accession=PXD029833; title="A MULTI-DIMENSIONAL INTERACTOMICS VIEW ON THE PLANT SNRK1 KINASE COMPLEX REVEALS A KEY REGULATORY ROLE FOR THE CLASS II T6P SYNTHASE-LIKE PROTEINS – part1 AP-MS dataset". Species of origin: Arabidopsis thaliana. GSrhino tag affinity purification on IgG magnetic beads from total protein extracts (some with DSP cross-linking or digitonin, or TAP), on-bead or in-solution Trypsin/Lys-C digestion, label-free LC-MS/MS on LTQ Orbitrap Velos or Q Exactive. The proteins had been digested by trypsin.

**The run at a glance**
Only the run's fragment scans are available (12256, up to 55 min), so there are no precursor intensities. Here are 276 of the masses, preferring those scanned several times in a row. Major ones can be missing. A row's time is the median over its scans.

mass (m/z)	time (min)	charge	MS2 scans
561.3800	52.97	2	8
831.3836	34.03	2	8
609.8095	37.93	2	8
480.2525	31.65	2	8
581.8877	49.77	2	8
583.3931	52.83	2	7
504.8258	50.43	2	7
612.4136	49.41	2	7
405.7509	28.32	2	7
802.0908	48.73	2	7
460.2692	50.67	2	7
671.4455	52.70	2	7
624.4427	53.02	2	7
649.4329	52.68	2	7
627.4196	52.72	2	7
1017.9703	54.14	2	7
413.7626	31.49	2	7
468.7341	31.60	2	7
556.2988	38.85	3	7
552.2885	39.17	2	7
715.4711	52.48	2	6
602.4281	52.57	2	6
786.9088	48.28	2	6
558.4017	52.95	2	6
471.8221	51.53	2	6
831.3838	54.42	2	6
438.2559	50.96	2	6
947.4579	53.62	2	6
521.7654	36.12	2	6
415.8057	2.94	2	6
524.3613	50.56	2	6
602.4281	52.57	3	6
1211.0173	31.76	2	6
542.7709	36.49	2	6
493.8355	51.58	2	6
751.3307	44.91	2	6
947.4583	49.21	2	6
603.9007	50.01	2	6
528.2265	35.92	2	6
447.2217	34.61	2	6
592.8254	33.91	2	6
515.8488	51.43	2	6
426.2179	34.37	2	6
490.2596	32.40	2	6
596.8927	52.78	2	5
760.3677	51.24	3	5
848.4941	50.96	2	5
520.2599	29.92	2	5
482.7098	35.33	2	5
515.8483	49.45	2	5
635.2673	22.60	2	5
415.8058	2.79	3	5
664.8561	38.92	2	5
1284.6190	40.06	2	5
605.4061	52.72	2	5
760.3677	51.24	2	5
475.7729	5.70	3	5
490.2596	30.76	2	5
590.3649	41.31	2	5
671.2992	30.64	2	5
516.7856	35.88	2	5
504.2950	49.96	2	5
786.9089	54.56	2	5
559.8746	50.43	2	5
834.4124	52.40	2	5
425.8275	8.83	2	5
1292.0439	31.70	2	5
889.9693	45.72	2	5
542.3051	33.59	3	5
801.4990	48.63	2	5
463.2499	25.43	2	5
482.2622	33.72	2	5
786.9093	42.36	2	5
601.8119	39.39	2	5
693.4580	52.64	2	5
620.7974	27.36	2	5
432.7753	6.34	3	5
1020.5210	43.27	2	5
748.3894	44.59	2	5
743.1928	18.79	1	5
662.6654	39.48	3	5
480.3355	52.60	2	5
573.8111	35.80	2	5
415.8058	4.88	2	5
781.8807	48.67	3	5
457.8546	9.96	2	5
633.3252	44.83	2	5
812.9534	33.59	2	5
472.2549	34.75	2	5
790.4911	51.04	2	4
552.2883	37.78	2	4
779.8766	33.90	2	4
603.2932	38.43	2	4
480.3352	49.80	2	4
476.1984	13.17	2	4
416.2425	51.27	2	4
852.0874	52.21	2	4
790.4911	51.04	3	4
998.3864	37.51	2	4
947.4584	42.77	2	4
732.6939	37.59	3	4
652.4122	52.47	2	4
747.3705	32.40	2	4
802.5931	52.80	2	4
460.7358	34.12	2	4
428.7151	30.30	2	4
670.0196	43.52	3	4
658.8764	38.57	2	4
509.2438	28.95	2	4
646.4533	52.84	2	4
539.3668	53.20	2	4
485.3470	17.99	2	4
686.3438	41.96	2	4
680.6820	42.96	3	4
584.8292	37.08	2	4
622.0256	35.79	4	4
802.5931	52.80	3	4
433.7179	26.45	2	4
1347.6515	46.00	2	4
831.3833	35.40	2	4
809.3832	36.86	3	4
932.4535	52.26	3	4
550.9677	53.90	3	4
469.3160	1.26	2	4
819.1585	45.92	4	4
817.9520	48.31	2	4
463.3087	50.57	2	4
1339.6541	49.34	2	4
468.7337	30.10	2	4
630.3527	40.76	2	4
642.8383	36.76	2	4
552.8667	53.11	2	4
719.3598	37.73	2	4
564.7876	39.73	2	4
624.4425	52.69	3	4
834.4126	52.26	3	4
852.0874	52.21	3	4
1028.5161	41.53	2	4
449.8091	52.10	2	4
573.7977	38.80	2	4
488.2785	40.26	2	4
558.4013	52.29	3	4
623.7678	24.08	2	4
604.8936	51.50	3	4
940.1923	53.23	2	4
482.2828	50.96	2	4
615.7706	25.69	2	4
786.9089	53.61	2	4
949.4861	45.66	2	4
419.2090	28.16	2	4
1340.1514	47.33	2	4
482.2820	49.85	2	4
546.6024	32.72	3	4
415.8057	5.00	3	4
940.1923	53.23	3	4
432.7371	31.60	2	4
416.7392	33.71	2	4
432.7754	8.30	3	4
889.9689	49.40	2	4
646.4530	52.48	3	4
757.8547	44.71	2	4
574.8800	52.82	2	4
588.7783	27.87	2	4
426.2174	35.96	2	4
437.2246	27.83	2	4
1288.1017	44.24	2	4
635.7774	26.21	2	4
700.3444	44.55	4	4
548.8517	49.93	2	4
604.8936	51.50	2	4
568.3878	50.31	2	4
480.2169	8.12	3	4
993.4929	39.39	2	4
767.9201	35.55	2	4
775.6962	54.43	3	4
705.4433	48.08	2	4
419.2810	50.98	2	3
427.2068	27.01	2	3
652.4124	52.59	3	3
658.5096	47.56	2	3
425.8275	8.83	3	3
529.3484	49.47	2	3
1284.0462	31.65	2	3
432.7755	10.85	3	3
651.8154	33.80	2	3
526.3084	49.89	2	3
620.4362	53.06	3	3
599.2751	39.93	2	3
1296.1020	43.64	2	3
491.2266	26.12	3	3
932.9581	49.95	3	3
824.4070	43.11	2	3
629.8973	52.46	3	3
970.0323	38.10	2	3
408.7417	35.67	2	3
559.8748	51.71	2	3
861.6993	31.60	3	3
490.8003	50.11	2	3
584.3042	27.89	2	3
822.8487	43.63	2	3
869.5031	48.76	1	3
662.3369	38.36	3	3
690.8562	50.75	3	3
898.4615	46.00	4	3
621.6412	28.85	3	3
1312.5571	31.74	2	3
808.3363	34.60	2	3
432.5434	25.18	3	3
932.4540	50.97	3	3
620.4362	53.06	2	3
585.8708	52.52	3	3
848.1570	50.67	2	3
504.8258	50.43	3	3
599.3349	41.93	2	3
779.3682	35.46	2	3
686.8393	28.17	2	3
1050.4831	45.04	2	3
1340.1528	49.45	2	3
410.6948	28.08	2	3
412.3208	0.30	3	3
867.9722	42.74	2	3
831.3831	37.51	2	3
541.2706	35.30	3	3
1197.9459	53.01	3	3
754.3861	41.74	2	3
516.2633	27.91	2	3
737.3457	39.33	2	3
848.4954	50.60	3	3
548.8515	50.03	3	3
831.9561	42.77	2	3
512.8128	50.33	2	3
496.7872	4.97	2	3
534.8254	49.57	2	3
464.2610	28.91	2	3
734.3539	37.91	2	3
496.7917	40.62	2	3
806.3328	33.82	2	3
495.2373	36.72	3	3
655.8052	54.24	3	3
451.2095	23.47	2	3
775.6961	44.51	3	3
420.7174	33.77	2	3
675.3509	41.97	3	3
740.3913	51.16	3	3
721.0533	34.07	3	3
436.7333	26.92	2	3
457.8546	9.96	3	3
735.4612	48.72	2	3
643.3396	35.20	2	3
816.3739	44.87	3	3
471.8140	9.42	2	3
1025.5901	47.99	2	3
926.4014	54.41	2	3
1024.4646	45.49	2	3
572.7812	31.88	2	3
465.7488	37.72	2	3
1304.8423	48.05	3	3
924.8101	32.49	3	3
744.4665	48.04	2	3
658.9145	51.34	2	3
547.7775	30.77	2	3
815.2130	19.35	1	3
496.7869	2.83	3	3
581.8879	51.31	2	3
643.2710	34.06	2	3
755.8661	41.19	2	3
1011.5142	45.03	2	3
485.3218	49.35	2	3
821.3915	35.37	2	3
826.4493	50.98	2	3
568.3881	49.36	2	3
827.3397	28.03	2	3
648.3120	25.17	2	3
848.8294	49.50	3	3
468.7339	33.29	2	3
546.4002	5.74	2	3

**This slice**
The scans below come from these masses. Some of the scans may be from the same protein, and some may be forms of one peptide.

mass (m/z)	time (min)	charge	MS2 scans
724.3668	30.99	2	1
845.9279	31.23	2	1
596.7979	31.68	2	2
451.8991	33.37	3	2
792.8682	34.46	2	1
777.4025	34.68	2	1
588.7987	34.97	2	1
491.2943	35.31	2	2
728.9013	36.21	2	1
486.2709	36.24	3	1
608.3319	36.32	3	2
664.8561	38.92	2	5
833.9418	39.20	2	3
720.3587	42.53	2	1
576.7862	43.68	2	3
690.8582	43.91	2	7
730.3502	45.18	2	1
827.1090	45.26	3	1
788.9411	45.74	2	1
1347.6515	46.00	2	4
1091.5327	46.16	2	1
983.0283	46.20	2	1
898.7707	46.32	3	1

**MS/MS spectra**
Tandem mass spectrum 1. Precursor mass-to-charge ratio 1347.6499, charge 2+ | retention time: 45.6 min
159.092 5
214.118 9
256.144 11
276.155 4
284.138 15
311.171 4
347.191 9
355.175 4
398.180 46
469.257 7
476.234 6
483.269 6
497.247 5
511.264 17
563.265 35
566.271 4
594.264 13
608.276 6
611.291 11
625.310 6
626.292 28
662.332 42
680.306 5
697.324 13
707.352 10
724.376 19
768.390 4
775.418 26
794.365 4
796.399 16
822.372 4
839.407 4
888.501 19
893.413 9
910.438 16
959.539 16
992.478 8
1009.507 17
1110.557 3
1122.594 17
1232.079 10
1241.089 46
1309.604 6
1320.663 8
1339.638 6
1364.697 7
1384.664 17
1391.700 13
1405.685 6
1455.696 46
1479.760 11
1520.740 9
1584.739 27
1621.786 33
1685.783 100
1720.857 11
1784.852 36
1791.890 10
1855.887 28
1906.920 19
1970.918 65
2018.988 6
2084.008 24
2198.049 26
Candidates:
1. VNPWNIDAVTEAM(+15.99)DYALIVSEAEK (prob. 99%)
Fragment assignments:
276.155 → y2+
347.191 → y3+
476.234 → y4+
563.265 → y5+
662.332 → y6+
775.418 → y7+
888.501 → y8+
959.539 → y9+
1122.594 → y10+
1384.664 → y12+
1455.696 → y13+
1584.739 → y14+
1685.783 → y15+
1784.852 → y16+
1855.887 → y17+
1970.918 → y18+
2084.008 → y19+
2198.049 → y20+
1241.089 → y22++
214.118 → b2+
311.171 → b3+
497.247 → b4+
611.291 → b5+
724.376 → b6+
839.407 → b7+
910.438 → b8+
1009.507 → b9+
1110.557 → b10+
1320.663 → y12-CH4SO+
1391.700 → y13-CH4SO+
1520.740 → y14-CH4SO+
1621.786 → y15-CH4SO+
1720.857 → y16-CH4SO+
1791.890 → y17-CH4SO+
1906.920 → y18-CH4SO+
1232.079 → y22-H2O++
594.264 → b5-NH3+
707.352 → b6-NH3+
822.372 → b7-NH3+
893.413 → b8-NH3+
992.478 → b9-NH3+
469.257 → a4+
256.144 → int. PW-CO
284.138 → int. PW
398.180 → int. NPW
511.264 → int. PWNI
626.292 → int. PWNID
697.324 → int. PWNIDA
159.092 → imm W

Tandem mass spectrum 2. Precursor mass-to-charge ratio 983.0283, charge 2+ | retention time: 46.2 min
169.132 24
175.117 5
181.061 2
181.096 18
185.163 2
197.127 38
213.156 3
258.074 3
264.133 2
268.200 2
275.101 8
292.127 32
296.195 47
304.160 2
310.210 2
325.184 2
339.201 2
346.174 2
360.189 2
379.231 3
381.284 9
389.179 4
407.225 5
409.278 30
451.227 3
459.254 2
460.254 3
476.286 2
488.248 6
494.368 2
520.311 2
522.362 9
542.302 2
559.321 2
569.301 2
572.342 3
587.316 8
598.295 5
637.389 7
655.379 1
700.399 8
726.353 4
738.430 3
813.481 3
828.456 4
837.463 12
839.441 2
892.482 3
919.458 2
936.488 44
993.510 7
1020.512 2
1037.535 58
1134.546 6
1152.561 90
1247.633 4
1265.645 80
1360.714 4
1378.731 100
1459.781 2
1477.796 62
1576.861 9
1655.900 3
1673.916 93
Candidates:
1. YQPVVLIDTPLQFFER (prob. 99%)
Fragment assignments:
175.117 → y1+
304.160 → y2+
451.227 → y3+
598.295 → y4+
726.353 → y5+
839.441 → y6+
936.488 → y7+
1037.535 → y8+
1152.561 → y9+
1265.645 → y10+
1378.731 → y11+
1477.796 → y12+
1576.861 → y13+
1673.916 → y14+
837.463 → y14++
292.127 → b2+
389.179 → b3+
488.248 → b4+
587.316 → b5+
700.399 → b6+
813.481 → b7+
919.458 → y7-NH3+
1020.512 → y8-NH3+
1134.546 → y9-H2O+
1247.633 → y10-H2O+
1360.714 → y11-H2O+
1459.781 → y12-H2O+
1655.900 → y14-H2O+
828.456 → y14-H2O++
892.482 → y15-H2O++
275.101 → b2-NH3+
569.301 → b5-H2O+
264.133 → a2+
460.254 → a4+
559.321 → a5+
169.132 → int. PV-CO
185.163 → int. VL-CO
197.127 → int. PV
213.156 → int. VL
296.195 → int. PVV
325.184 → int. QPV
339.201 → int. PLQ
409.278 → int. PVVL
522.362 → int. PVVLI
637.389 → int. PVVLID

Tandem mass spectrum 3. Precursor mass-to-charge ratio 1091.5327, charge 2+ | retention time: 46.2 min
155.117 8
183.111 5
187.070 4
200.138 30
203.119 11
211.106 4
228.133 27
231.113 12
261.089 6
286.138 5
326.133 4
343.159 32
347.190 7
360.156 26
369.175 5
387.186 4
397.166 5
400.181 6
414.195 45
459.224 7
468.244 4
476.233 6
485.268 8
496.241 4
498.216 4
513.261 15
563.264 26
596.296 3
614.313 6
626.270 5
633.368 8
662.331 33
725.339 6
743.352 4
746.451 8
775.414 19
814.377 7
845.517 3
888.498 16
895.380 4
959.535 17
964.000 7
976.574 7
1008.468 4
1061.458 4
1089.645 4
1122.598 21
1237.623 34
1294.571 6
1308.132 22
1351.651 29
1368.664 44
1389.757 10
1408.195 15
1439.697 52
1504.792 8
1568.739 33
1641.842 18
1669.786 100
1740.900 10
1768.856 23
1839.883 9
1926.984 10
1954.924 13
Against scan 1, the neutral mass is about 512.23 Da lighter. Shared peaks include scan 1's y3+, y4+, y5+, y6+, y7+, y8+, y9+ and y10+.
Candidates:
1. NIDAVTEAMDYALIVSEAEK (prob. 99%)
Fragment assignments:
347.190 → y3+
476.233 → y4+
563.264 → y5+
662.331 → y6+
775.414 → y7+
888.498 → y8+
959.535 → y9+
1122.598 → y10+
1237.623 → y11+
1368.664 → y12+
1439.697 → y13+
1568.739 → y14+
1669.786 → y15+
1768.856 → y16+
1839.883 → y17+
1954.924 → y18+
228.133 → b2+
343.159 → b3+
414.195 → b4+
513.261 → b5+
614.313 → b6+
743.352 → b7+
211.106 → b2-NH3+
326.133 → b3-NH3+
397.166 → b4-NH3+
496.241 → b5-NH3+
596.296 → b6-H2O+
725.339 → b7-H2O+
200.138 → a2+
485.268 → a5+
187.070 → int. DA
286.138 → int. DAV
387.186 → int. DAVT

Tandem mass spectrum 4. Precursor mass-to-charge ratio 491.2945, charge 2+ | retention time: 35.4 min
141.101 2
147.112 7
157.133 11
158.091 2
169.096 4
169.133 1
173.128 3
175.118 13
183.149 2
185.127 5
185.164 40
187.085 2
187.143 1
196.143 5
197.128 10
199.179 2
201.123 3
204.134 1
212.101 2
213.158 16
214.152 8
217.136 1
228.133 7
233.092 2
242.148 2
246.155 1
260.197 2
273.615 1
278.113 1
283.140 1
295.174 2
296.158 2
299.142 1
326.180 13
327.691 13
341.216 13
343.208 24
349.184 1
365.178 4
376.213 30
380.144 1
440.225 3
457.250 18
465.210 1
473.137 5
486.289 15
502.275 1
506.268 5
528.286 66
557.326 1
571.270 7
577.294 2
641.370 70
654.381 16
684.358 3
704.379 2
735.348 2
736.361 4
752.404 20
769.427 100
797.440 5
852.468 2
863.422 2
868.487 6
Candidates:
1. LVQIANPAR (prob. 99%)
Fragment assignments:
175.118 → y1+
246.155 → y2+
343.208 → y3+
457.250 → y4+
528.286 → y5+
641.370 → y6+
769.427 → y7+
868.487 → y8+
213.158 → b2+
341.216 → b3+
158.091 → y1-NH3+
326.180 → y3-NH3+
440.225 → y4-NH3+
752.404 → y7-NH3+
185.164 → a2+
141.101 → int. PA-CO
157.133 → int. IA-CO
169.096 → int. PA
185.127 → int. IA
212.101 → int. NP
214.152 → int. QI-CO
228.133 → int. VQ
242.148 → int. QI
283.140 → int. ANP

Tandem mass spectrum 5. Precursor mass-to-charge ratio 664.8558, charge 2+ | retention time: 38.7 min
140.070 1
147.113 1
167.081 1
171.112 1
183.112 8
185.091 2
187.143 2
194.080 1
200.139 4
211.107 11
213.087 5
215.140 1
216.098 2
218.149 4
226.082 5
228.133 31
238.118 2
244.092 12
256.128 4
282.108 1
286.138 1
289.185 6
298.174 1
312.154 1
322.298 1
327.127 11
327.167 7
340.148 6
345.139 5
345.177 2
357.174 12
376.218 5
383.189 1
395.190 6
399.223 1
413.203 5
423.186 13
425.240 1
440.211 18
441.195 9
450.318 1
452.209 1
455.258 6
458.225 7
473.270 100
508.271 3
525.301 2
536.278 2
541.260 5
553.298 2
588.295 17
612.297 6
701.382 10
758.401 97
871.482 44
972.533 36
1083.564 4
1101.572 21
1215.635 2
Candidates:
1. LNETIGLDPSAAK (prob. 99%)
Fragment assignments:
147.113 → y1+
218.149 → y2+
289.185 → y3+
376.218 → y4+
473.270 → y5+
588.295 → y6+
701.382 → y7+
758.401 → y8+
871.482 → y9+
972.533 → y10+
1101.572 → y11+
1215.635 → y12+
228.133 → b2+
357.174 → b3+
458.225 → b4+
455.258 → y5-H2O+
286.138 → y6-NH3++
1083.564 → y11-H2O+
211.107 → b2-NH3+
340.148 → b3-NH3+
440.211 → b4-H2O+
441.195 → b4-NH3+
553.298 → b5-H2O+
200.139 → a2+
167.081 → int. PS-H2O
171.112 → int. IG
185.091 → int. PS
187.143 → int. TI-CO
213.087 → int. DP
215.140 → int. TI
216.098 → int. NE-CO
226.082 → int. NE-H2O
238.118 → int. PSA-H2O
244.092 → int. NE
256.128 → int. PSA
327.127 → int. NET-H2O
327.167 → int. PSAA
345.139 → int. NET
383.189 → int. GLDP
399.223 → int. IGLD
413.203 → int. LDPS

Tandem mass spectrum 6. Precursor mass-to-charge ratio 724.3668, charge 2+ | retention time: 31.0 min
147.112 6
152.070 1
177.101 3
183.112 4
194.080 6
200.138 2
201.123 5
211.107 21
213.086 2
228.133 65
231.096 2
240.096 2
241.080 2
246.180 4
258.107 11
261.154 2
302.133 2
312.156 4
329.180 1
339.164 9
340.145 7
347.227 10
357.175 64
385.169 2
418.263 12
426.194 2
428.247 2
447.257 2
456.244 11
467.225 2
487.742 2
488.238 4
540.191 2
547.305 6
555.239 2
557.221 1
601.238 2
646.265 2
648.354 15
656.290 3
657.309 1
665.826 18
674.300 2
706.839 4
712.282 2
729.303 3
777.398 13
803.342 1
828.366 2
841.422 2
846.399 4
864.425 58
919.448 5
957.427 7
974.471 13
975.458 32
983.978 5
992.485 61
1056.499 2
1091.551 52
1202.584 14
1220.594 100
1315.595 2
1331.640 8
Candidates:
1. VQEVQSETEATVK (prob. 99%)
Fragment assignments:
147.112 → y1+
246.180 → y2+
347.227 → y3+
418.263 → y4+
547.305 → y5+
648.354 → y6+
777.398 → y7+
864.425 → y8+
992.485 → y9+
1091.551 → y10+
1220.594 → y11+
228.133 → b2+
357.175 → b3+
456.244 → b4+
974.471 → y9-H2O+
975.458 → y9-NH3+
487.742 → y9-H2O++
1202.584 → y11-H2O+
665.826 → y12-H2O++
211.107 → b2-NH3+
339.164 → b3-H2O+
340.145 → b3-NH3+
200.138 → a2+
329.180 → a3+
428.247 → a4+
183.112 → int. TV-H2O
201.123 → int. TV
213.086 → int. ET-H2O
231.096 → int. ET
240.096 → int. QE-H2O
258.107 → int. QE
302.133 → int. TEA

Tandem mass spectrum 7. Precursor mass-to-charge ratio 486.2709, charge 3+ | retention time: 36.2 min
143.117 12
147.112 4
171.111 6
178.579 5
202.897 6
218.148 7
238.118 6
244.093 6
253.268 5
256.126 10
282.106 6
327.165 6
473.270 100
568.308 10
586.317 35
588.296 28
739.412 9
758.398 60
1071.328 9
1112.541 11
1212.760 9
Compared with scan 5, the neutral mass is about 128.09 Da heavier. Shared peaks include scan 5's y1+, y2+, y5+, y6+ and y8+. Moved by the same mass: scan 5's b4+ to 586.317 (b5+ here).
Candidates:
1. KLNETIGLDPSAAK (prob. 90%)
Fragment assignments:
147.112 → y1+
218.148 → y2+
473.270 → y5+
588.296 → y6+
758.398 → y8+
586.317 → b5+
568.308 → b5-H2O+
143.117 → int. IG-CO
171.111 → int. IG
238.118 → int. PSA-H2O
244.093 → int. NE
256.126 → int. PSA
327.165 → int. PSAA

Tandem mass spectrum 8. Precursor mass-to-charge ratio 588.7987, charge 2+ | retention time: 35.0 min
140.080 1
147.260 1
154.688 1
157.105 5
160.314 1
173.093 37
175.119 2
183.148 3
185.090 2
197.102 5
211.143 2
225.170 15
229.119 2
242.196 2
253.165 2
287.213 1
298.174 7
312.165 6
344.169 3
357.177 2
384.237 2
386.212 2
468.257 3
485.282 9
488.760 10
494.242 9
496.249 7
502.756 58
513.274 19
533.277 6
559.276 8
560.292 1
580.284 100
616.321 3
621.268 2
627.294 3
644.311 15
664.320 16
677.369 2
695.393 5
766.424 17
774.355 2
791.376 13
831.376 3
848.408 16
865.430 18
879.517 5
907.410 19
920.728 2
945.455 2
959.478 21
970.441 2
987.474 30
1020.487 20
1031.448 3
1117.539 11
Candidates:
1. RINEMFGRPG (prob. 99%)
Fragment assignments:
173.093 → y2+
386.212 → y4+
533.277 → y5+
664.320 → y6+
907.410 → y8+
1020.487 → y9+
384.237 → b3+
513.274 → b4+
644.311 → b5+
791.376 → b6+
848.408 → b7+
502.756 → b8++
312.165 → y3-NH3+
253.165 → b2-NH3+
496.249 → b4-NH3+
627.294 → b5-NH3+
774.355 → b6-NH3+
831.376 → b7-NH3+
987.474 → b8-NH3+
494.242 → b8-NH3++
242.196 → a2+
485.282 → a4+
616.321 → a5+
580.284 → p-NH3++
357.177 → int. INE

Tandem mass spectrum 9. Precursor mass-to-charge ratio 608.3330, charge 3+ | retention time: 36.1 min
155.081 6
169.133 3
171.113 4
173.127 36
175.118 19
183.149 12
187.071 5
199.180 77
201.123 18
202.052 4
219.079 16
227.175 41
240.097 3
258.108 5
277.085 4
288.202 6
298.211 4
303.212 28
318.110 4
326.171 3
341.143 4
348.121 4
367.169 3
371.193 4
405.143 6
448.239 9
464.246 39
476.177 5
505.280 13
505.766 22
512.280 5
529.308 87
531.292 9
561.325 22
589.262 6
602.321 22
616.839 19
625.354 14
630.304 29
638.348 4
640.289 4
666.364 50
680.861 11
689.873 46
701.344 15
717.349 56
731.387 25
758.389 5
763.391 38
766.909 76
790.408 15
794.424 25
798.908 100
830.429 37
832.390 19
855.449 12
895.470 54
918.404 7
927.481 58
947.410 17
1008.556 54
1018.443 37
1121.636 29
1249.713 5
Candidates:
1. LLAM(+15.99)EQLLTQHPEKR (prob. 99%)
Fragment assignments:
175.118 → y1+
303.212 → y2+
529.308 → y4+
666.364 → y5+
794.424 → y6+
895.470 → y7+
448.239 → y7++
1008.556 → y8+
1121.636 → y9+
561.325 → y9++
625.354 → y10++
689.873 → y11++
763.391 → y12++
798.908 → y13++
855.449 → y14++
227.175 → b2+
298.211 → b3+
512.280 → y4-NH3+
616.839 → y10-NH3++
680.861 → y11-H2O++
731.387 → y12-CH4SO++
766.909 → y13-CH4SO++
638.348 → b6-CH4SO+
199.180 → a2+
602.321 → p-H2O+++
219.079 → int. AM(+15.99)
240.097 → int. EQ-H2O
258.108 → int. EQ
277.085 → int. M(+15.99)E
348.121 → int. AM(+15.99)E
367.169 → int. TQH
371.193 → int. EQL
405.143 → int. M(+15.99)EQ
476.177 → int. AM(+15.99)EQ

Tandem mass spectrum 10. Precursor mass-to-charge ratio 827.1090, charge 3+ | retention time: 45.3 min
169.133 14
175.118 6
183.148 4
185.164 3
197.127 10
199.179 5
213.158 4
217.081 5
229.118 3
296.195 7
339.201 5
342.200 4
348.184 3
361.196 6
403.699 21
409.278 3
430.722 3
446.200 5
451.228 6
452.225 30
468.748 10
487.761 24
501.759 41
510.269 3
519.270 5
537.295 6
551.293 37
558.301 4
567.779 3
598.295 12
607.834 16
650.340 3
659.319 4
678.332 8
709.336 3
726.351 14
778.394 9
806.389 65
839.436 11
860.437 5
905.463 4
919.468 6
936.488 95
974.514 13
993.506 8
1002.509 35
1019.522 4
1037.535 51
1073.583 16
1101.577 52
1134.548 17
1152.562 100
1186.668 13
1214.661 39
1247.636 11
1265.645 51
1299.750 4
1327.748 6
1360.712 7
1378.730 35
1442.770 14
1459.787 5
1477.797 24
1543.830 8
Relative to scan 2, this peptide measures about 514.26 Da heavier. Recurring here: scan 2's y5+, y6+, y7+, y8+, y9+, y10+, y11+ and y12+. Moved by the same mass: scan 2's b2+ to 806.389 (b7+ here), b4+ to 1002.509 (b9+ here), b5+ to 1101.577 (b10+ here), b6+ to 1214.661 (b11+ here), b7+ to 1327.748 (b12+ here).
Candidates:
1. FGRPGYQPVVLIDTPLQFFER (prob. 99%)
Fragment assignments:
175.118 → y1+
451.228 → y3+
598.295 → y4+
726.351 → y5+
839.436 → y6+
936.488 → y7+
468.748 → y7++
1037.535 → y8+
519.270 → y8++
1152.562 → y9+
1265.645 → y10+
1378.730 → y11+
1477.797 → y12+
361.196 → b3+
678.332 → b6+
806.389 → b7+
403.699 → b7++
452.225 → b8++
1002.509 → b9+
501.759 → b9++
1101.577 → b10+
551.293 → b10++
1214.661 → b11+
607.834 → b11++
1327.748 → b12+
1442.770 → b13+
1543.830 → b14+
919.468 → y7-NH3+
1019.522 → y8-H2O+
510.269 → y8-H2O++
1134.548 → y9-H2O+
567.779 → y9-H2O++
1247.636 → y10-H2O+
1360.712 → y11-H2O+
1459.787 → y12-H2O+
974.514 → y16-NH3++
650.340 → a6+
778.394 → a7+
1073.583 → a10+
1186.668 → a11+
1299.750 → a12+
169.133 → int. PV-CO
185.164 → int. VL-CO
197.127 → int. PV
213.158 → int. VL
217.081 → int. DT
229.118 → int. ID
296.195 → int. PVV
339.201 → int. PLQ
342.200 → int. LID
409.278 → int. PVVL
446.200 → int. PGYQ

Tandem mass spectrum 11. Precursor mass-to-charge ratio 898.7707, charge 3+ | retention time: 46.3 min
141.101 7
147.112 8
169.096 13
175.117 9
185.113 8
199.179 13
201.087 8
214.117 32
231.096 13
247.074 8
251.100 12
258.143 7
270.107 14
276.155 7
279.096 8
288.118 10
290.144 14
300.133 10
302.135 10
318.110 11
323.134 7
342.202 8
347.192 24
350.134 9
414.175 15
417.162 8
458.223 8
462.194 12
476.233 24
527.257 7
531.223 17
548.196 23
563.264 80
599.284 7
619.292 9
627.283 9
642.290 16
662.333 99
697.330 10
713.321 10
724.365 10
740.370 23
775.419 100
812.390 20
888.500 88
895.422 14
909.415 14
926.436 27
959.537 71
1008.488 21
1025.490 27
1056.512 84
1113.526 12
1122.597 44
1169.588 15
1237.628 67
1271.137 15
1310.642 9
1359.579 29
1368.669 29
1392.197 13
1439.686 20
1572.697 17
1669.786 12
The same neutral mass as scan 1, at another charge. A modification may sit on another residue here, which would move the fragments between the two sites. Recurring here: scan 1's y3+, y4+, y5+, y6+, y7+, y8+, y9+ and y10+.
Candidates:
1. VNPW(+15.99)NIDAVTEAMDYALIVSEAEK (prob. 90%)
2. VNP(+15.99)WNIDAVTEAMDYALIVSEAEK (prob. 5%)
Too few site-determining ions to place the modification firmly.
Fragment assignments under the best match:
147.112 → y1+
276.155 → y2+
347.192 → y3+
476.233 → y4+
563.264 → y5+
662.333 → y6+
775.419 → y7+
888.500 → y8+
959.537 → y9+
1122.597 → y10+
1237.628 → y11+
1368.669 → y12+
1669.786 → y15+
214.117 → b2+
627.283 → b5+
740.370 → b6+
926.436 → b8+
1572.697 → b14+
258.143 → y2-H2O+
458.223 → y4-H2O+
909.415 → b8-NH3+
201.087 → int. EA
231.096 → int. TE
247.074 → int. MD
251.100 → int. DY-CO
270.107 → int. SEA-H2O
279.096 → int. DY
288.118 → int. SEA
300.133 → int. PW(+15.99)
302.135 → int. TEA
318.110 → int. AMD
350.134 → int. DYA
414.175 → int. NPW(+15.99)
417.162 → int. SEAE
527.257 → int. PW(+15.99)NI
642.290 → int. PW(+15.99)NID
713.321 → int. PW(+15.99)NIDA

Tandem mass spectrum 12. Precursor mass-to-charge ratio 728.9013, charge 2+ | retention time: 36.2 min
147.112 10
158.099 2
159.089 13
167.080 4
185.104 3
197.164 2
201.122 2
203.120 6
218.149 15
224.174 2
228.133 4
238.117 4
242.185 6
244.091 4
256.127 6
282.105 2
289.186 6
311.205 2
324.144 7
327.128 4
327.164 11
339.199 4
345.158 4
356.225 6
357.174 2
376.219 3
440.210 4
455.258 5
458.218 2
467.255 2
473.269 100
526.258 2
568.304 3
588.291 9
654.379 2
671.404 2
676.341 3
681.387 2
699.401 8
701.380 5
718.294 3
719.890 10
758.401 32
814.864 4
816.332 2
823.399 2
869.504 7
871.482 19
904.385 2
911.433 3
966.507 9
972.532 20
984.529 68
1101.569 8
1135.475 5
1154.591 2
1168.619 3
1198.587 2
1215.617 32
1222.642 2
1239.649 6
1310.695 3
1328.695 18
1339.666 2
Same neutral mass as scan 7, in a different charge state and at about the same time. The peaks in common include scan 7's y1+, y2+, y5+, y6+ and y8+.
Candidates:
1. KLNETIGLDPSAAK (prob. 99%)
Fragment assignments:
147.112 → y1+
218.149 → y2+
289.186 → y3+
376.219 → y4+
473.269 → y5+
588.291 → y6+
701.380 → y7+
758.401 → y8+
871.482 → y9+
972.532 → y10+
1101.569 → y11+
1215.617 → y12+
1328.695 → y13+
242.185 → b2+
356.225 → b3+
699.401 → b6+
869.504 → b8+
984.529 → b9+
1168.619 → b11+
1239.649 → b12+
1310.695 → b13+
201.122 → y2-NH3+
455.258 → y5-H2O+
1198.587 → y12-NH3+
224.174 → b2-H2O+
339.199 → b3-NH3+
467.255 → b4-H2O+
568.304 → b5-H2O+
681.387 → b6-H2O+
671.404 → a6+
719.890 → p-H2O++
228.133 → int. LN
238.117 → int. PSA-H2O
244.091 → int. NE
256.127 → int. PSA
327.164 → int. PSAA
357.174 → int. LNE

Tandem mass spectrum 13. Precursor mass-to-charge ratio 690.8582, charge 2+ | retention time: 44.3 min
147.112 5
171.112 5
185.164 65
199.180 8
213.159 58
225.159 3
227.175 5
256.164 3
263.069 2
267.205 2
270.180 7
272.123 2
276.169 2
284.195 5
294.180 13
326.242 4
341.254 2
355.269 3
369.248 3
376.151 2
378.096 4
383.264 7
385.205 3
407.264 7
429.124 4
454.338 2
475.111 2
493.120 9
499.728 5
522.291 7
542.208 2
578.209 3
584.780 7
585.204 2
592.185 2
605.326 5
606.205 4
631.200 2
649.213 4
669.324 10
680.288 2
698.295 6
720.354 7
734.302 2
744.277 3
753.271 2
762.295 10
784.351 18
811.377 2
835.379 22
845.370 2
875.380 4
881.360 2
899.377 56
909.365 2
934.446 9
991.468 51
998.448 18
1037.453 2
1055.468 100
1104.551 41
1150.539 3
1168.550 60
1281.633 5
Candidates:
1. VLLGVDDM(+15.99)DIFK (prob. 50%)
2. VILGVDDM(+15.99)DIFK (prob. 50%)
These differ only by I and L, which have the same mass.
Fragment assignments under the best match:
147.112 → y1+
294.180 → y2+
407.264 → y3+
522.291 → y4+
669.324 → y5+
784.351 → y6+
899.377 → y7+
998.448 → y8+
499.728 → y8++
1055.468 → y9+
1168.550 → y10+
584.780 → y10++
1281.633 → y11+
213.159 → b2+
326.242 → b3+
383.264 → b4+
276.169 → y2-H2O+
605.326 → y5-CH4SO+
720.354 → y6-CH4SO+
835.379 → y7-CH4SO+
881.360 → y7-H2O+
934.446 → y8-CH4SO+
991.468 → y9-CH4SO+
1037.453 → y9-H2O+
1104.551 → y10-CH4SO+
1150.539 → y10-H2O+
185.164 → a2+
355.269 → a4+
171.112 → int. LG
199.180 → int. LL-CO
227.175 → int. LL
263.069 → int. DM(+15.99)
270.180 → int. LGV
272.123 → int. GVD
284.195 → int. LLG
376.151 → int. M(+15.99)DI
378.096 → int. DDM(+15.99)
385.205 → int. LGVD
493.120 → int. DDM(+15.99)D

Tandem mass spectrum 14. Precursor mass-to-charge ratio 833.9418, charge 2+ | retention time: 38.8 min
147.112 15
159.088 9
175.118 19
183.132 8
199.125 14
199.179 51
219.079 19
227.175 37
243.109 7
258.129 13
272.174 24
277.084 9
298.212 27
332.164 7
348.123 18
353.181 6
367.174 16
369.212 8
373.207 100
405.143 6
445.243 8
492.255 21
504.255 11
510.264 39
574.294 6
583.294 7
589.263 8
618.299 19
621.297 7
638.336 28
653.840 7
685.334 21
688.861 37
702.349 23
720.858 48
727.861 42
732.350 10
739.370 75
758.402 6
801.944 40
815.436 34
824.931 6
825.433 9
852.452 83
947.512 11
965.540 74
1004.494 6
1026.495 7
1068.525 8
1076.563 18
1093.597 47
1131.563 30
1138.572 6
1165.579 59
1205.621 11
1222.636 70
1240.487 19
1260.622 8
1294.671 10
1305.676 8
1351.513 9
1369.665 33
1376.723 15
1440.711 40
Against scan 9, the neutral mass is about 156.11 Da lighter. Shared peaks include that scan's b2+ and b3+. Shifted by that mass: that scan's y4+ to 373.207 (y3+ here), y5+ to 510.264 (y4+ here), y7+ to 739.370 (y6+ here), y8+ to 852.452 (y7+ here), y9+ to 965.540 (y8+ here).
Candidates:
1. LLAM(+15.99)EQLLTQHPEK (prob. 99%)
Fragment assignments:
147.112 → y1+
373.207 → y3+
510.264 → y4+
739.370 → y6+
852.452 → y7+
965.540 → y8+
1093.597 → y9+
1222.636 → y10+
1369.665 → y11+
685.334 → y11++
1440.711 → y12+
720.858 → y12++
227.175 → b2+
298.212 → b3+
445.243 → b4+
574.294 → b5+
702.349 → b6+
815.436 → b7+
1294.671 → b11+
492.255 → y4-H2O+
621.297 → y5-NH3+
1076.563 → y9-NH3+
1205.621 → y10-NH3+
1305.676 → y11-CH4SO+
688.861 → y12-CH4SO++
199.179 → a2+
801.944 → p-CH4SO++
824.931 → p-H2O++
825.433 → p-NH3++
219.079 → int. AM(+15.99)
277.084 → int. M(+15.99)E
332.164 → int. LAM(+15.99)
348.123 → int. AM(+15.99)E
367.174 → int. TQH
405.143 → int. M(+15.99)EQ

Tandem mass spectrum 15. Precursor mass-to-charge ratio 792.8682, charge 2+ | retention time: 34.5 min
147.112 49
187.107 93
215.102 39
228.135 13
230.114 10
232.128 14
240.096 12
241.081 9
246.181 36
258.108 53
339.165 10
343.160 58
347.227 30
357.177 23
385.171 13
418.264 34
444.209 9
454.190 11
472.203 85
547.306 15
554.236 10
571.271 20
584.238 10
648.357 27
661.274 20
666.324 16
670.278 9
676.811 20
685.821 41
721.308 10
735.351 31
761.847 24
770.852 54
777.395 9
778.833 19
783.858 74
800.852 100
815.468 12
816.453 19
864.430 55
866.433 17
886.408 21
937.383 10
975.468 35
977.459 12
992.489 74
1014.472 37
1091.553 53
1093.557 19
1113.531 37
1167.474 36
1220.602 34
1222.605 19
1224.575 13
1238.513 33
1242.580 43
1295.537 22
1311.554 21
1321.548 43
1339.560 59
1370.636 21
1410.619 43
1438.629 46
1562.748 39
Candidates: no confident match

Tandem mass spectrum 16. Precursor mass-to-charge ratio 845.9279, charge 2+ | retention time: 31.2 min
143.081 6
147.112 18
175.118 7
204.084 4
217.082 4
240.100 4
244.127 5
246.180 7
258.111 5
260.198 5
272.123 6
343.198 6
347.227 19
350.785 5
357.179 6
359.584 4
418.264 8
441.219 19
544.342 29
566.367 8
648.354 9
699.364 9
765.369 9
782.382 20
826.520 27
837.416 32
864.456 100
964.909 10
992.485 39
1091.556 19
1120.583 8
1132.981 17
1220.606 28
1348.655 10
Against scan 6, this peptide measures about 243.12 Da heavier. Shared peaks include scan 6's y1+, y2+, y3+, y4+, y6+, y9+, y10+ and y11+. Shifted by that mass: scan 6's b4+ to 699.364 (b6+ here).
Candidates:
1. KDVQEVQSETEATVK (prob. 99%)
Fragment assignments:
147.112 → y1+
246.180 → y2+
347.227 → y3+
418.264 → y4+
648.354 → y6+
992.485 → y9+
1091.556 → y10+
1220.606 → y11+
1348.655 → y12+
244.127 → b2+
343.198 → b3+
699.364 → b6+
837.416 → p-NH3++
217.082 → int. SE

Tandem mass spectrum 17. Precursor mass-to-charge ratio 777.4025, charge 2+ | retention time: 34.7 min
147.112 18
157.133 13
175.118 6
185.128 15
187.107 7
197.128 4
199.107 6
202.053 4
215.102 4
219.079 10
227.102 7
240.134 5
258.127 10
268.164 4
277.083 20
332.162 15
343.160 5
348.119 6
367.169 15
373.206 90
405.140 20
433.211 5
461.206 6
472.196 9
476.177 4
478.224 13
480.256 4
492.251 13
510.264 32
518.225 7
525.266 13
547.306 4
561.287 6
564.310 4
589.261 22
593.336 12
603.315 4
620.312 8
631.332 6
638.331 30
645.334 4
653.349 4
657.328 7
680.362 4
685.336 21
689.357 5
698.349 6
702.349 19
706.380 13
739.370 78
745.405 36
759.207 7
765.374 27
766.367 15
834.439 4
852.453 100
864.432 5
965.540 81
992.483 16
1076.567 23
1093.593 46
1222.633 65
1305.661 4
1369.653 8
Against scan 14, this peptide measures about 113.08 Da lighter. Shared peaks include scan 14's y3+, y4+, y6+, y7+, y8+, y9+, y10+ and y11++. Moved by the same mass: that scan's b3+ to 185.128 (b2+ here), b4+ to 332.162 (b3+ here), b5+ to 461.206 (b4+ here), b6+ to 589.261 (b5+ here), b7+ to 702.349 (b6+ here).
Candidates:
1. LAM(+15.99)EQLLTQHPEK (prob. 99%)
Fragment assignments:
147.112 → y1+
373.206 → y3+
510.264 → y4+
638.331 → y5+
739.370 → y6+
852.453 → y7+
965.540 → y8+
1093.593 → y9+
547.306 → y9++
1222.633 → y10+
685.336 → y11++
185.128 → b2+
332.162 → b3+
461.206 → b4+
589.261 → b5+
702.349 → b6+
492.251 → y4-H2O+
620.312 → y5-H2O+
834.439 → y7-H2O+
1076.567 → y9-NH3+
603.315 → y10-NH3++
268.164 → b3-CH4SO+
525.266 → b5-CH4SO+
157.133 → a2+
433.211 → a4+
745.405 → p-CH4SO++
199.107 → int. PE-CO
219.079 → int. AM(+15.99)
227.102 → int. PE
277.083 → int. M(+15.99)E
348.119 → int. AM(+15.99)E
367.169 → int. TQH
405.140 → int. M(+15.99)EQ
476.177 → int. AM(+15.99)EQ
480.256 → int. LTQH
518.225 → int. M(+15.99)EQL

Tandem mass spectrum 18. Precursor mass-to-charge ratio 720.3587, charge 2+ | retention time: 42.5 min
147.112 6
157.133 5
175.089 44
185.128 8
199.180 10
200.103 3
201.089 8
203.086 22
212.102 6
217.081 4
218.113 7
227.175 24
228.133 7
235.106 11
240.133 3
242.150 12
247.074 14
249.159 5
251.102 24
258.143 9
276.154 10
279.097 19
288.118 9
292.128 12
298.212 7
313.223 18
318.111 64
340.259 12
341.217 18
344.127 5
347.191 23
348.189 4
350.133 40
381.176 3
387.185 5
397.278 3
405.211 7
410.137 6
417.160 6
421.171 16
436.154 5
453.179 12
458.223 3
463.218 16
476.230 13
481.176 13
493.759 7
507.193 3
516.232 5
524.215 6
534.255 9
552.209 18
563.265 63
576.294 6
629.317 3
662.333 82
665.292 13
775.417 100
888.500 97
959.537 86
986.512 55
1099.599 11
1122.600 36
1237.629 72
Compared with scan 3, this peptide measures about 742.35 Da lighter. The peaks in common include that scan's y4+, y5+, y6+, y7+, y8+, y9+, y10+ and y11+.
Candidates:
1. AMDYALIVSEAEK (prob. 99%)
Fragment assignments:
147.112 → y1+
276.154 → y2+
347.191 → y3+
476.230 → y4+
563.265 → y5+
662.333 → y6+
775.417 → y7+
888.500 → y8+
959.537 → y9+
1122.600 → y10+
1237.629 → y11+
203.086 → b2+
318.111 → b3+
481.176 → b4+
552.209 → b5+
665.292 → b6+
258.143 → y2-H2O+
458.223 → y4-H2O+
175.089 → a2+
453.179 → a4+
524.215 → a5+
157.133 → int. AL-CO
185.128 → int. AL
199.180 → int. LI-CO
217.081 → int. SE
227.175 → int. LI
235.106 → int. YA
247.074 → int. MD
251.102 → int. DY-CO
279.097 → int. DY
288.118 → int. SEA
298.212 → int. ALI
348.189 → int. YAL
350.133 → int. DYA
387.185 → int. VSEA
397.278 → int. ALIV
410.137 → int. MDY
417.160 → int. SEAE
463.218 → int. DYAL

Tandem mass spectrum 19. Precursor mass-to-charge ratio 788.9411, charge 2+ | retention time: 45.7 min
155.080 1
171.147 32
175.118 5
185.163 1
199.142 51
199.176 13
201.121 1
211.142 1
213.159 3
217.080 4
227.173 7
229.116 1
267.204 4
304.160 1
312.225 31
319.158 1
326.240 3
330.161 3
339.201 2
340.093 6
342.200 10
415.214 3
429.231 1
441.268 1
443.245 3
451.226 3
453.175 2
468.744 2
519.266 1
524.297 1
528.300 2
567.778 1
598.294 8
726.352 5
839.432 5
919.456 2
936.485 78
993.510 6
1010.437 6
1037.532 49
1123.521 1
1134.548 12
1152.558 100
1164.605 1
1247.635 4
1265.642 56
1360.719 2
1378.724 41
Relative to scan 2, the neutral mass is about 388.17 Da lighter. Shared peaks include scan 2's y4+, y5+, y6+, y7+, y8+, y9+, y10+ and y11+. Shifted by that mass: that scan's b5+ to 199.142 (b2+ here), b6+ to 312.225 (b3+ here).
Candidates:
1. VVLIDTPLQFFER (prob. 99%)
Fragment assignments:
175.118 → y1+
304.160 → y2+
451.226 → y3+
598.294 → y4+
726.352 → y5+
839.432 → y6+
936.485 → y7+
468.744 → y7++
1037.532 → y8+
519.266 → y8++
1152.558 → y9+
1265.642 → y10+
1378.724 → y11+
199.142 → b2+
312.225 → b3+
919.456 → y7-NH3+
1134.548 → y9-H2O+
567.778 → y9-H2O++
1247.635 → y10-H2O+
1360.719 → y11-H2O+
171.147 → a2+
185.163 → int. VL-CO
201.121 → int. ID-CO
211.142 → int. PL
213.159 → int. VL
217.080 → int. DT
227.173 → int. LI
229.116 → int. ID
326.240 → int. VLI
330.161 → int. IDT
339.201 → int. PLQ
342.200 → int. LID
441.268 → int. VLID
443.245 → int. LIDT

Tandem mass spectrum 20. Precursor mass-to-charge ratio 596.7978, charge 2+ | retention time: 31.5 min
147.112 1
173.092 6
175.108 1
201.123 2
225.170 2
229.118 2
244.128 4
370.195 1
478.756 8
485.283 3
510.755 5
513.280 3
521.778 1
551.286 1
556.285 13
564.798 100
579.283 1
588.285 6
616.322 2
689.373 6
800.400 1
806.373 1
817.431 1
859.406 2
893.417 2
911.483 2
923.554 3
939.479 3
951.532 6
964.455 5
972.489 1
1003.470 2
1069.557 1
Against scan 8, this peptide measures about 16.00 Da heavier. Shared peaks include scan 8's b4+ and y2+. Moved by the same mass, divided by the ion's charge: scan 8's b8++ to 510.755.
Candidates:
1. RINEM(+15.99)FGRPG (prob. 55%)
Fragment assignments:
173.092 → y2+
513.280 → b4+
510.755 → b8++
616.322 → y6-CH4SO+
859.406 → y8-CH4SO+
972.489 → y9-CH4SO+
800.400 → b7-CH4SO+
1003.470 → b8-NH3+
485.283 → a4+
564.798 → p-CH4SO++
588.285 → p-NH3++

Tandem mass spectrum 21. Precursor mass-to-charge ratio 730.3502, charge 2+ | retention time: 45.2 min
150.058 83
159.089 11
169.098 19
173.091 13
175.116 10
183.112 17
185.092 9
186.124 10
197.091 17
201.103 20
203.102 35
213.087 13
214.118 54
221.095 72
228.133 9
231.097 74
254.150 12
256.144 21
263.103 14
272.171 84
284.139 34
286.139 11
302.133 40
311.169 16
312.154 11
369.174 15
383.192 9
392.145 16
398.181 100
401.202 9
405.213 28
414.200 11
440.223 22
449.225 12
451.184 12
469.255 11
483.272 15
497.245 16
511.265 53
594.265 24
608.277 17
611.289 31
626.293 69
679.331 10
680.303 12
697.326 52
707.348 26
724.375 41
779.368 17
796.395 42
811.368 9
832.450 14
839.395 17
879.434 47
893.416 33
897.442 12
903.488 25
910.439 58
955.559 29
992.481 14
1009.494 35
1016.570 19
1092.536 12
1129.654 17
Compared with scan 1, this peptide measures about 1234.60 Da lighter. The peaks in common include scan 1's b2+, b3+, b4+, b5+, b6+, b7+, b8+ and b9+. Shifted by that mass: that scan's y13+ to 221.095 (y2+ here), y15+ to 451.184 (y4+ here).
Candidates:
1. VNPWNIDAVTEAM (prob. 99%)
Fragment assignments:
150.058 → y1+
221.095 → y2+
451.184 → y4+
214.118 → b2+
311.169 → b3+
497.245 → b4+
611.289 → b5+
724.375 → b6+
839.395 → b7+
910.439 → b8+
1009.494 → b9+
197.091 → b2-NH3+
594.265 → b5-NH3+
707.348 → b6-NH3+
893.416 → b8-NH3+
992.481 → b9-NH3+
1092.536 → b10-H2O+
186.124 → a2+
469.255 → a4+
286.139 → int. DAV
302.133 → int. TEA
398.181 → int. NPW
401.202 → int. AVTE
414.200 → int. NIDA
511.265 → int. PWNI
626.293 → int. PWNID
697.326 → int. PWNIDA
159.089 → imm W

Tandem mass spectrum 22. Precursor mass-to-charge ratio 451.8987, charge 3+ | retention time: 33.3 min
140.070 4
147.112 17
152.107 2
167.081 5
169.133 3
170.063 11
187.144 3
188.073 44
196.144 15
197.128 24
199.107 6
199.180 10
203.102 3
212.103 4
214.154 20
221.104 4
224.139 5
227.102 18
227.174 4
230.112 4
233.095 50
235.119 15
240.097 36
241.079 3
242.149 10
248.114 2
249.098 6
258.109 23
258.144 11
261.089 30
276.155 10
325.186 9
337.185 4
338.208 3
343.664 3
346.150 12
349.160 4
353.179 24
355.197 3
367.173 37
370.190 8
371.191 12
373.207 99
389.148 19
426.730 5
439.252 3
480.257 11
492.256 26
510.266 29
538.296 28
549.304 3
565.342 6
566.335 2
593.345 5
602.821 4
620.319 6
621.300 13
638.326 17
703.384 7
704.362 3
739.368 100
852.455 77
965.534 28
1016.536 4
Relative to scan 17, this peptide measures about 200.12 Da lighter. The peaks in common include scan 17's y1+, y3+, y4+, y5+, y6+, y7+ and y8+. Moved by the same mass: scan 17's b4+ to 261.089 (b2+ here), b5+ to 389.148 (b3+ here).
Candidates:
1. MEQLLTQHPEK (prob. 99%)
Fragment assignments:
147.112 → y1+
276.155 → y2+
373.207 → y3+
510.266 → y4+
638.326 → y5+
739.368 → y6+
370.190 → y6++
852.455 → y7+
426.730 → y7++
965.534 → y8+
261.089 → b2+
389.148 → b3+
258.144 → y2-H2O+
355.197 → y3-H2O+
492.256 → y4-H2O+
620.319 → y5-H2O+
621.300 → y5-NH3+
538.296 → y9-H2O++
602.821 → y10-H2O++
233.095 → a2+
199.107 → int. PE-CO
199.180 → int. LL-CO
212.103 → int. TQ-H2O
214.154 → int. QL-CO
227.102 → int. PE
227.174 → int. LL
230.112 → int. TQ
235.119 → int. HP
240.097 → int. EQ-H2O
242.149 → int. QL
258.109 → int. EQ
349.160 → int. TQH-H2O
353.179 → int. EQL-H2O
367.173 → int. TQH
371.191 → int. EQL
480.257 → int. LTQH

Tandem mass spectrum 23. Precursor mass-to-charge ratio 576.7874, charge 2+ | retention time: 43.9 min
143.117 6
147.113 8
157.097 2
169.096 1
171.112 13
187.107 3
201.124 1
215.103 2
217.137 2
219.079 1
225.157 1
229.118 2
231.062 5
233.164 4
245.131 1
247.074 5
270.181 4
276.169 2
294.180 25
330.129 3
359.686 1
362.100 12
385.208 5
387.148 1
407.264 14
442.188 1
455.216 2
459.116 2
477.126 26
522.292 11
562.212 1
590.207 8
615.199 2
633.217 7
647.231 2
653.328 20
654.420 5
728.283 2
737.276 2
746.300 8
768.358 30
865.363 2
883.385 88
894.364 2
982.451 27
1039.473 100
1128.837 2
Candidates:
1. LGVDDMDIFK (prob. 90%)
Fragment assignments:
147.113 → y1+
294.180 → y2+
407.264 → y3+
522.292 → y4+
653.328 → y5+
768.358 → y6+
883.385 → y7+
982.451 → y8+
1039.473 → y9+
171.112 → b2+
270.181 → b3+
385.208 → b4+
746.300 → b7+
276.169 → y2-H2O+
143.117 → a2+
157.097 → int. GV
187.107 → int. VD-CO
201.124 → int. DI-CO
215.103 → int. VD
219.079 → int. DM-CO
229.118 → int. DI
231.062 → int. DD
247.074 → int. DM
330.129 → int. VDD
362.100 → int. DDM
387.148 → int. GVDD
477.126 → int. DDMD

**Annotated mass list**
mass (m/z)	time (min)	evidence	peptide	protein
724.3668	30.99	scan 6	VQEVQSETEATVK	TPS5
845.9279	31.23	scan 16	KDVQEVQSETEATVK	TPS5
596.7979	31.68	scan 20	RINEM(+15.99)FGRPG (uncertain)	TPS5, if the peptide is right
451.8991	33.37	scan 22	MEQLLTQHPEK	TPS5
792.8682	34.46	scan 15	no label	-
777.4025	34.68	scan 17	LAM(+15.99)EQLLTQHPEK	TPS5
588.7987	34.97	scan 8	RINEMFGRPG	TPS5
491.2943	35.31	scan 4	LVQIANPAR	TPS5 (or a close relative)
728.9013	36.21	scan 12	KLNETIGLDPSAAK	TPS5
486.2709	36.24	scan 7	KLNETIGLDPSAAK	TPS5
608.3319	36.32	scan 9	LLAM(+15.99)EQLLTQHPEKR	TPS5
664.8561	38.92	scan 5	LNETIGLDPSAAK	TPS5
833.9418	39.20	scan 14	LLAM(+15.99)EQLLTQHPEK	TPS5
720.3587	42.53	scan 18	AMDYALIVSEAEK	TPS5
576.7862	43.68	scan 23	LGVDDMDIFK	TPS5 (or a close relative)
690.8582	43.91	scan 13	VLLGVDDM(+15.99)DIFK (I or L uncertain)	TPS5
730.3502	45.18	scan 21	VNPWNIDAVTEAM	TPS5
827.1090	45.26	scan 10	FGRPGYQPVVLIDTPLQFFER	TPS5
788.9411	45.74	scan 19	VVLIDTPLQFFER	TPS5
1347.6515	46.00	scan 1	VNPWNIDAVTEAM(+15.99)DYALIVSEAEK	TPS5
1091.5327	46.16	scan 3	NIDAVTEAMDYALIVSEAEK	TPS5
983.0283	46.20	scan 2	YQPVVLIDTPLQFFER	TPS5
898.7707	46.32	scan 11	VNPW(+15.99)NIDAVTEAMDYALIVSEAEK (site uncertain)	TPS5

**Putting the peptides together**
- Scans 1, 2, 3, 4, 5, 6, 7, 8, 9, 10, 11, 12, 13, 14, 16, 17, 18, 19, 21, 22 and 23: 19 peptides of Alpha,alpha-trehalose-phosphate synthase [UDP-forming] 5 (TPS5, O23617). These scans cover residues 336-347, 353-367, 372-380, 384-424, 459-472 and 494-517 of its 862 residues. 2 of the peptides could also come from a close relative. Scan 20 may belong here too.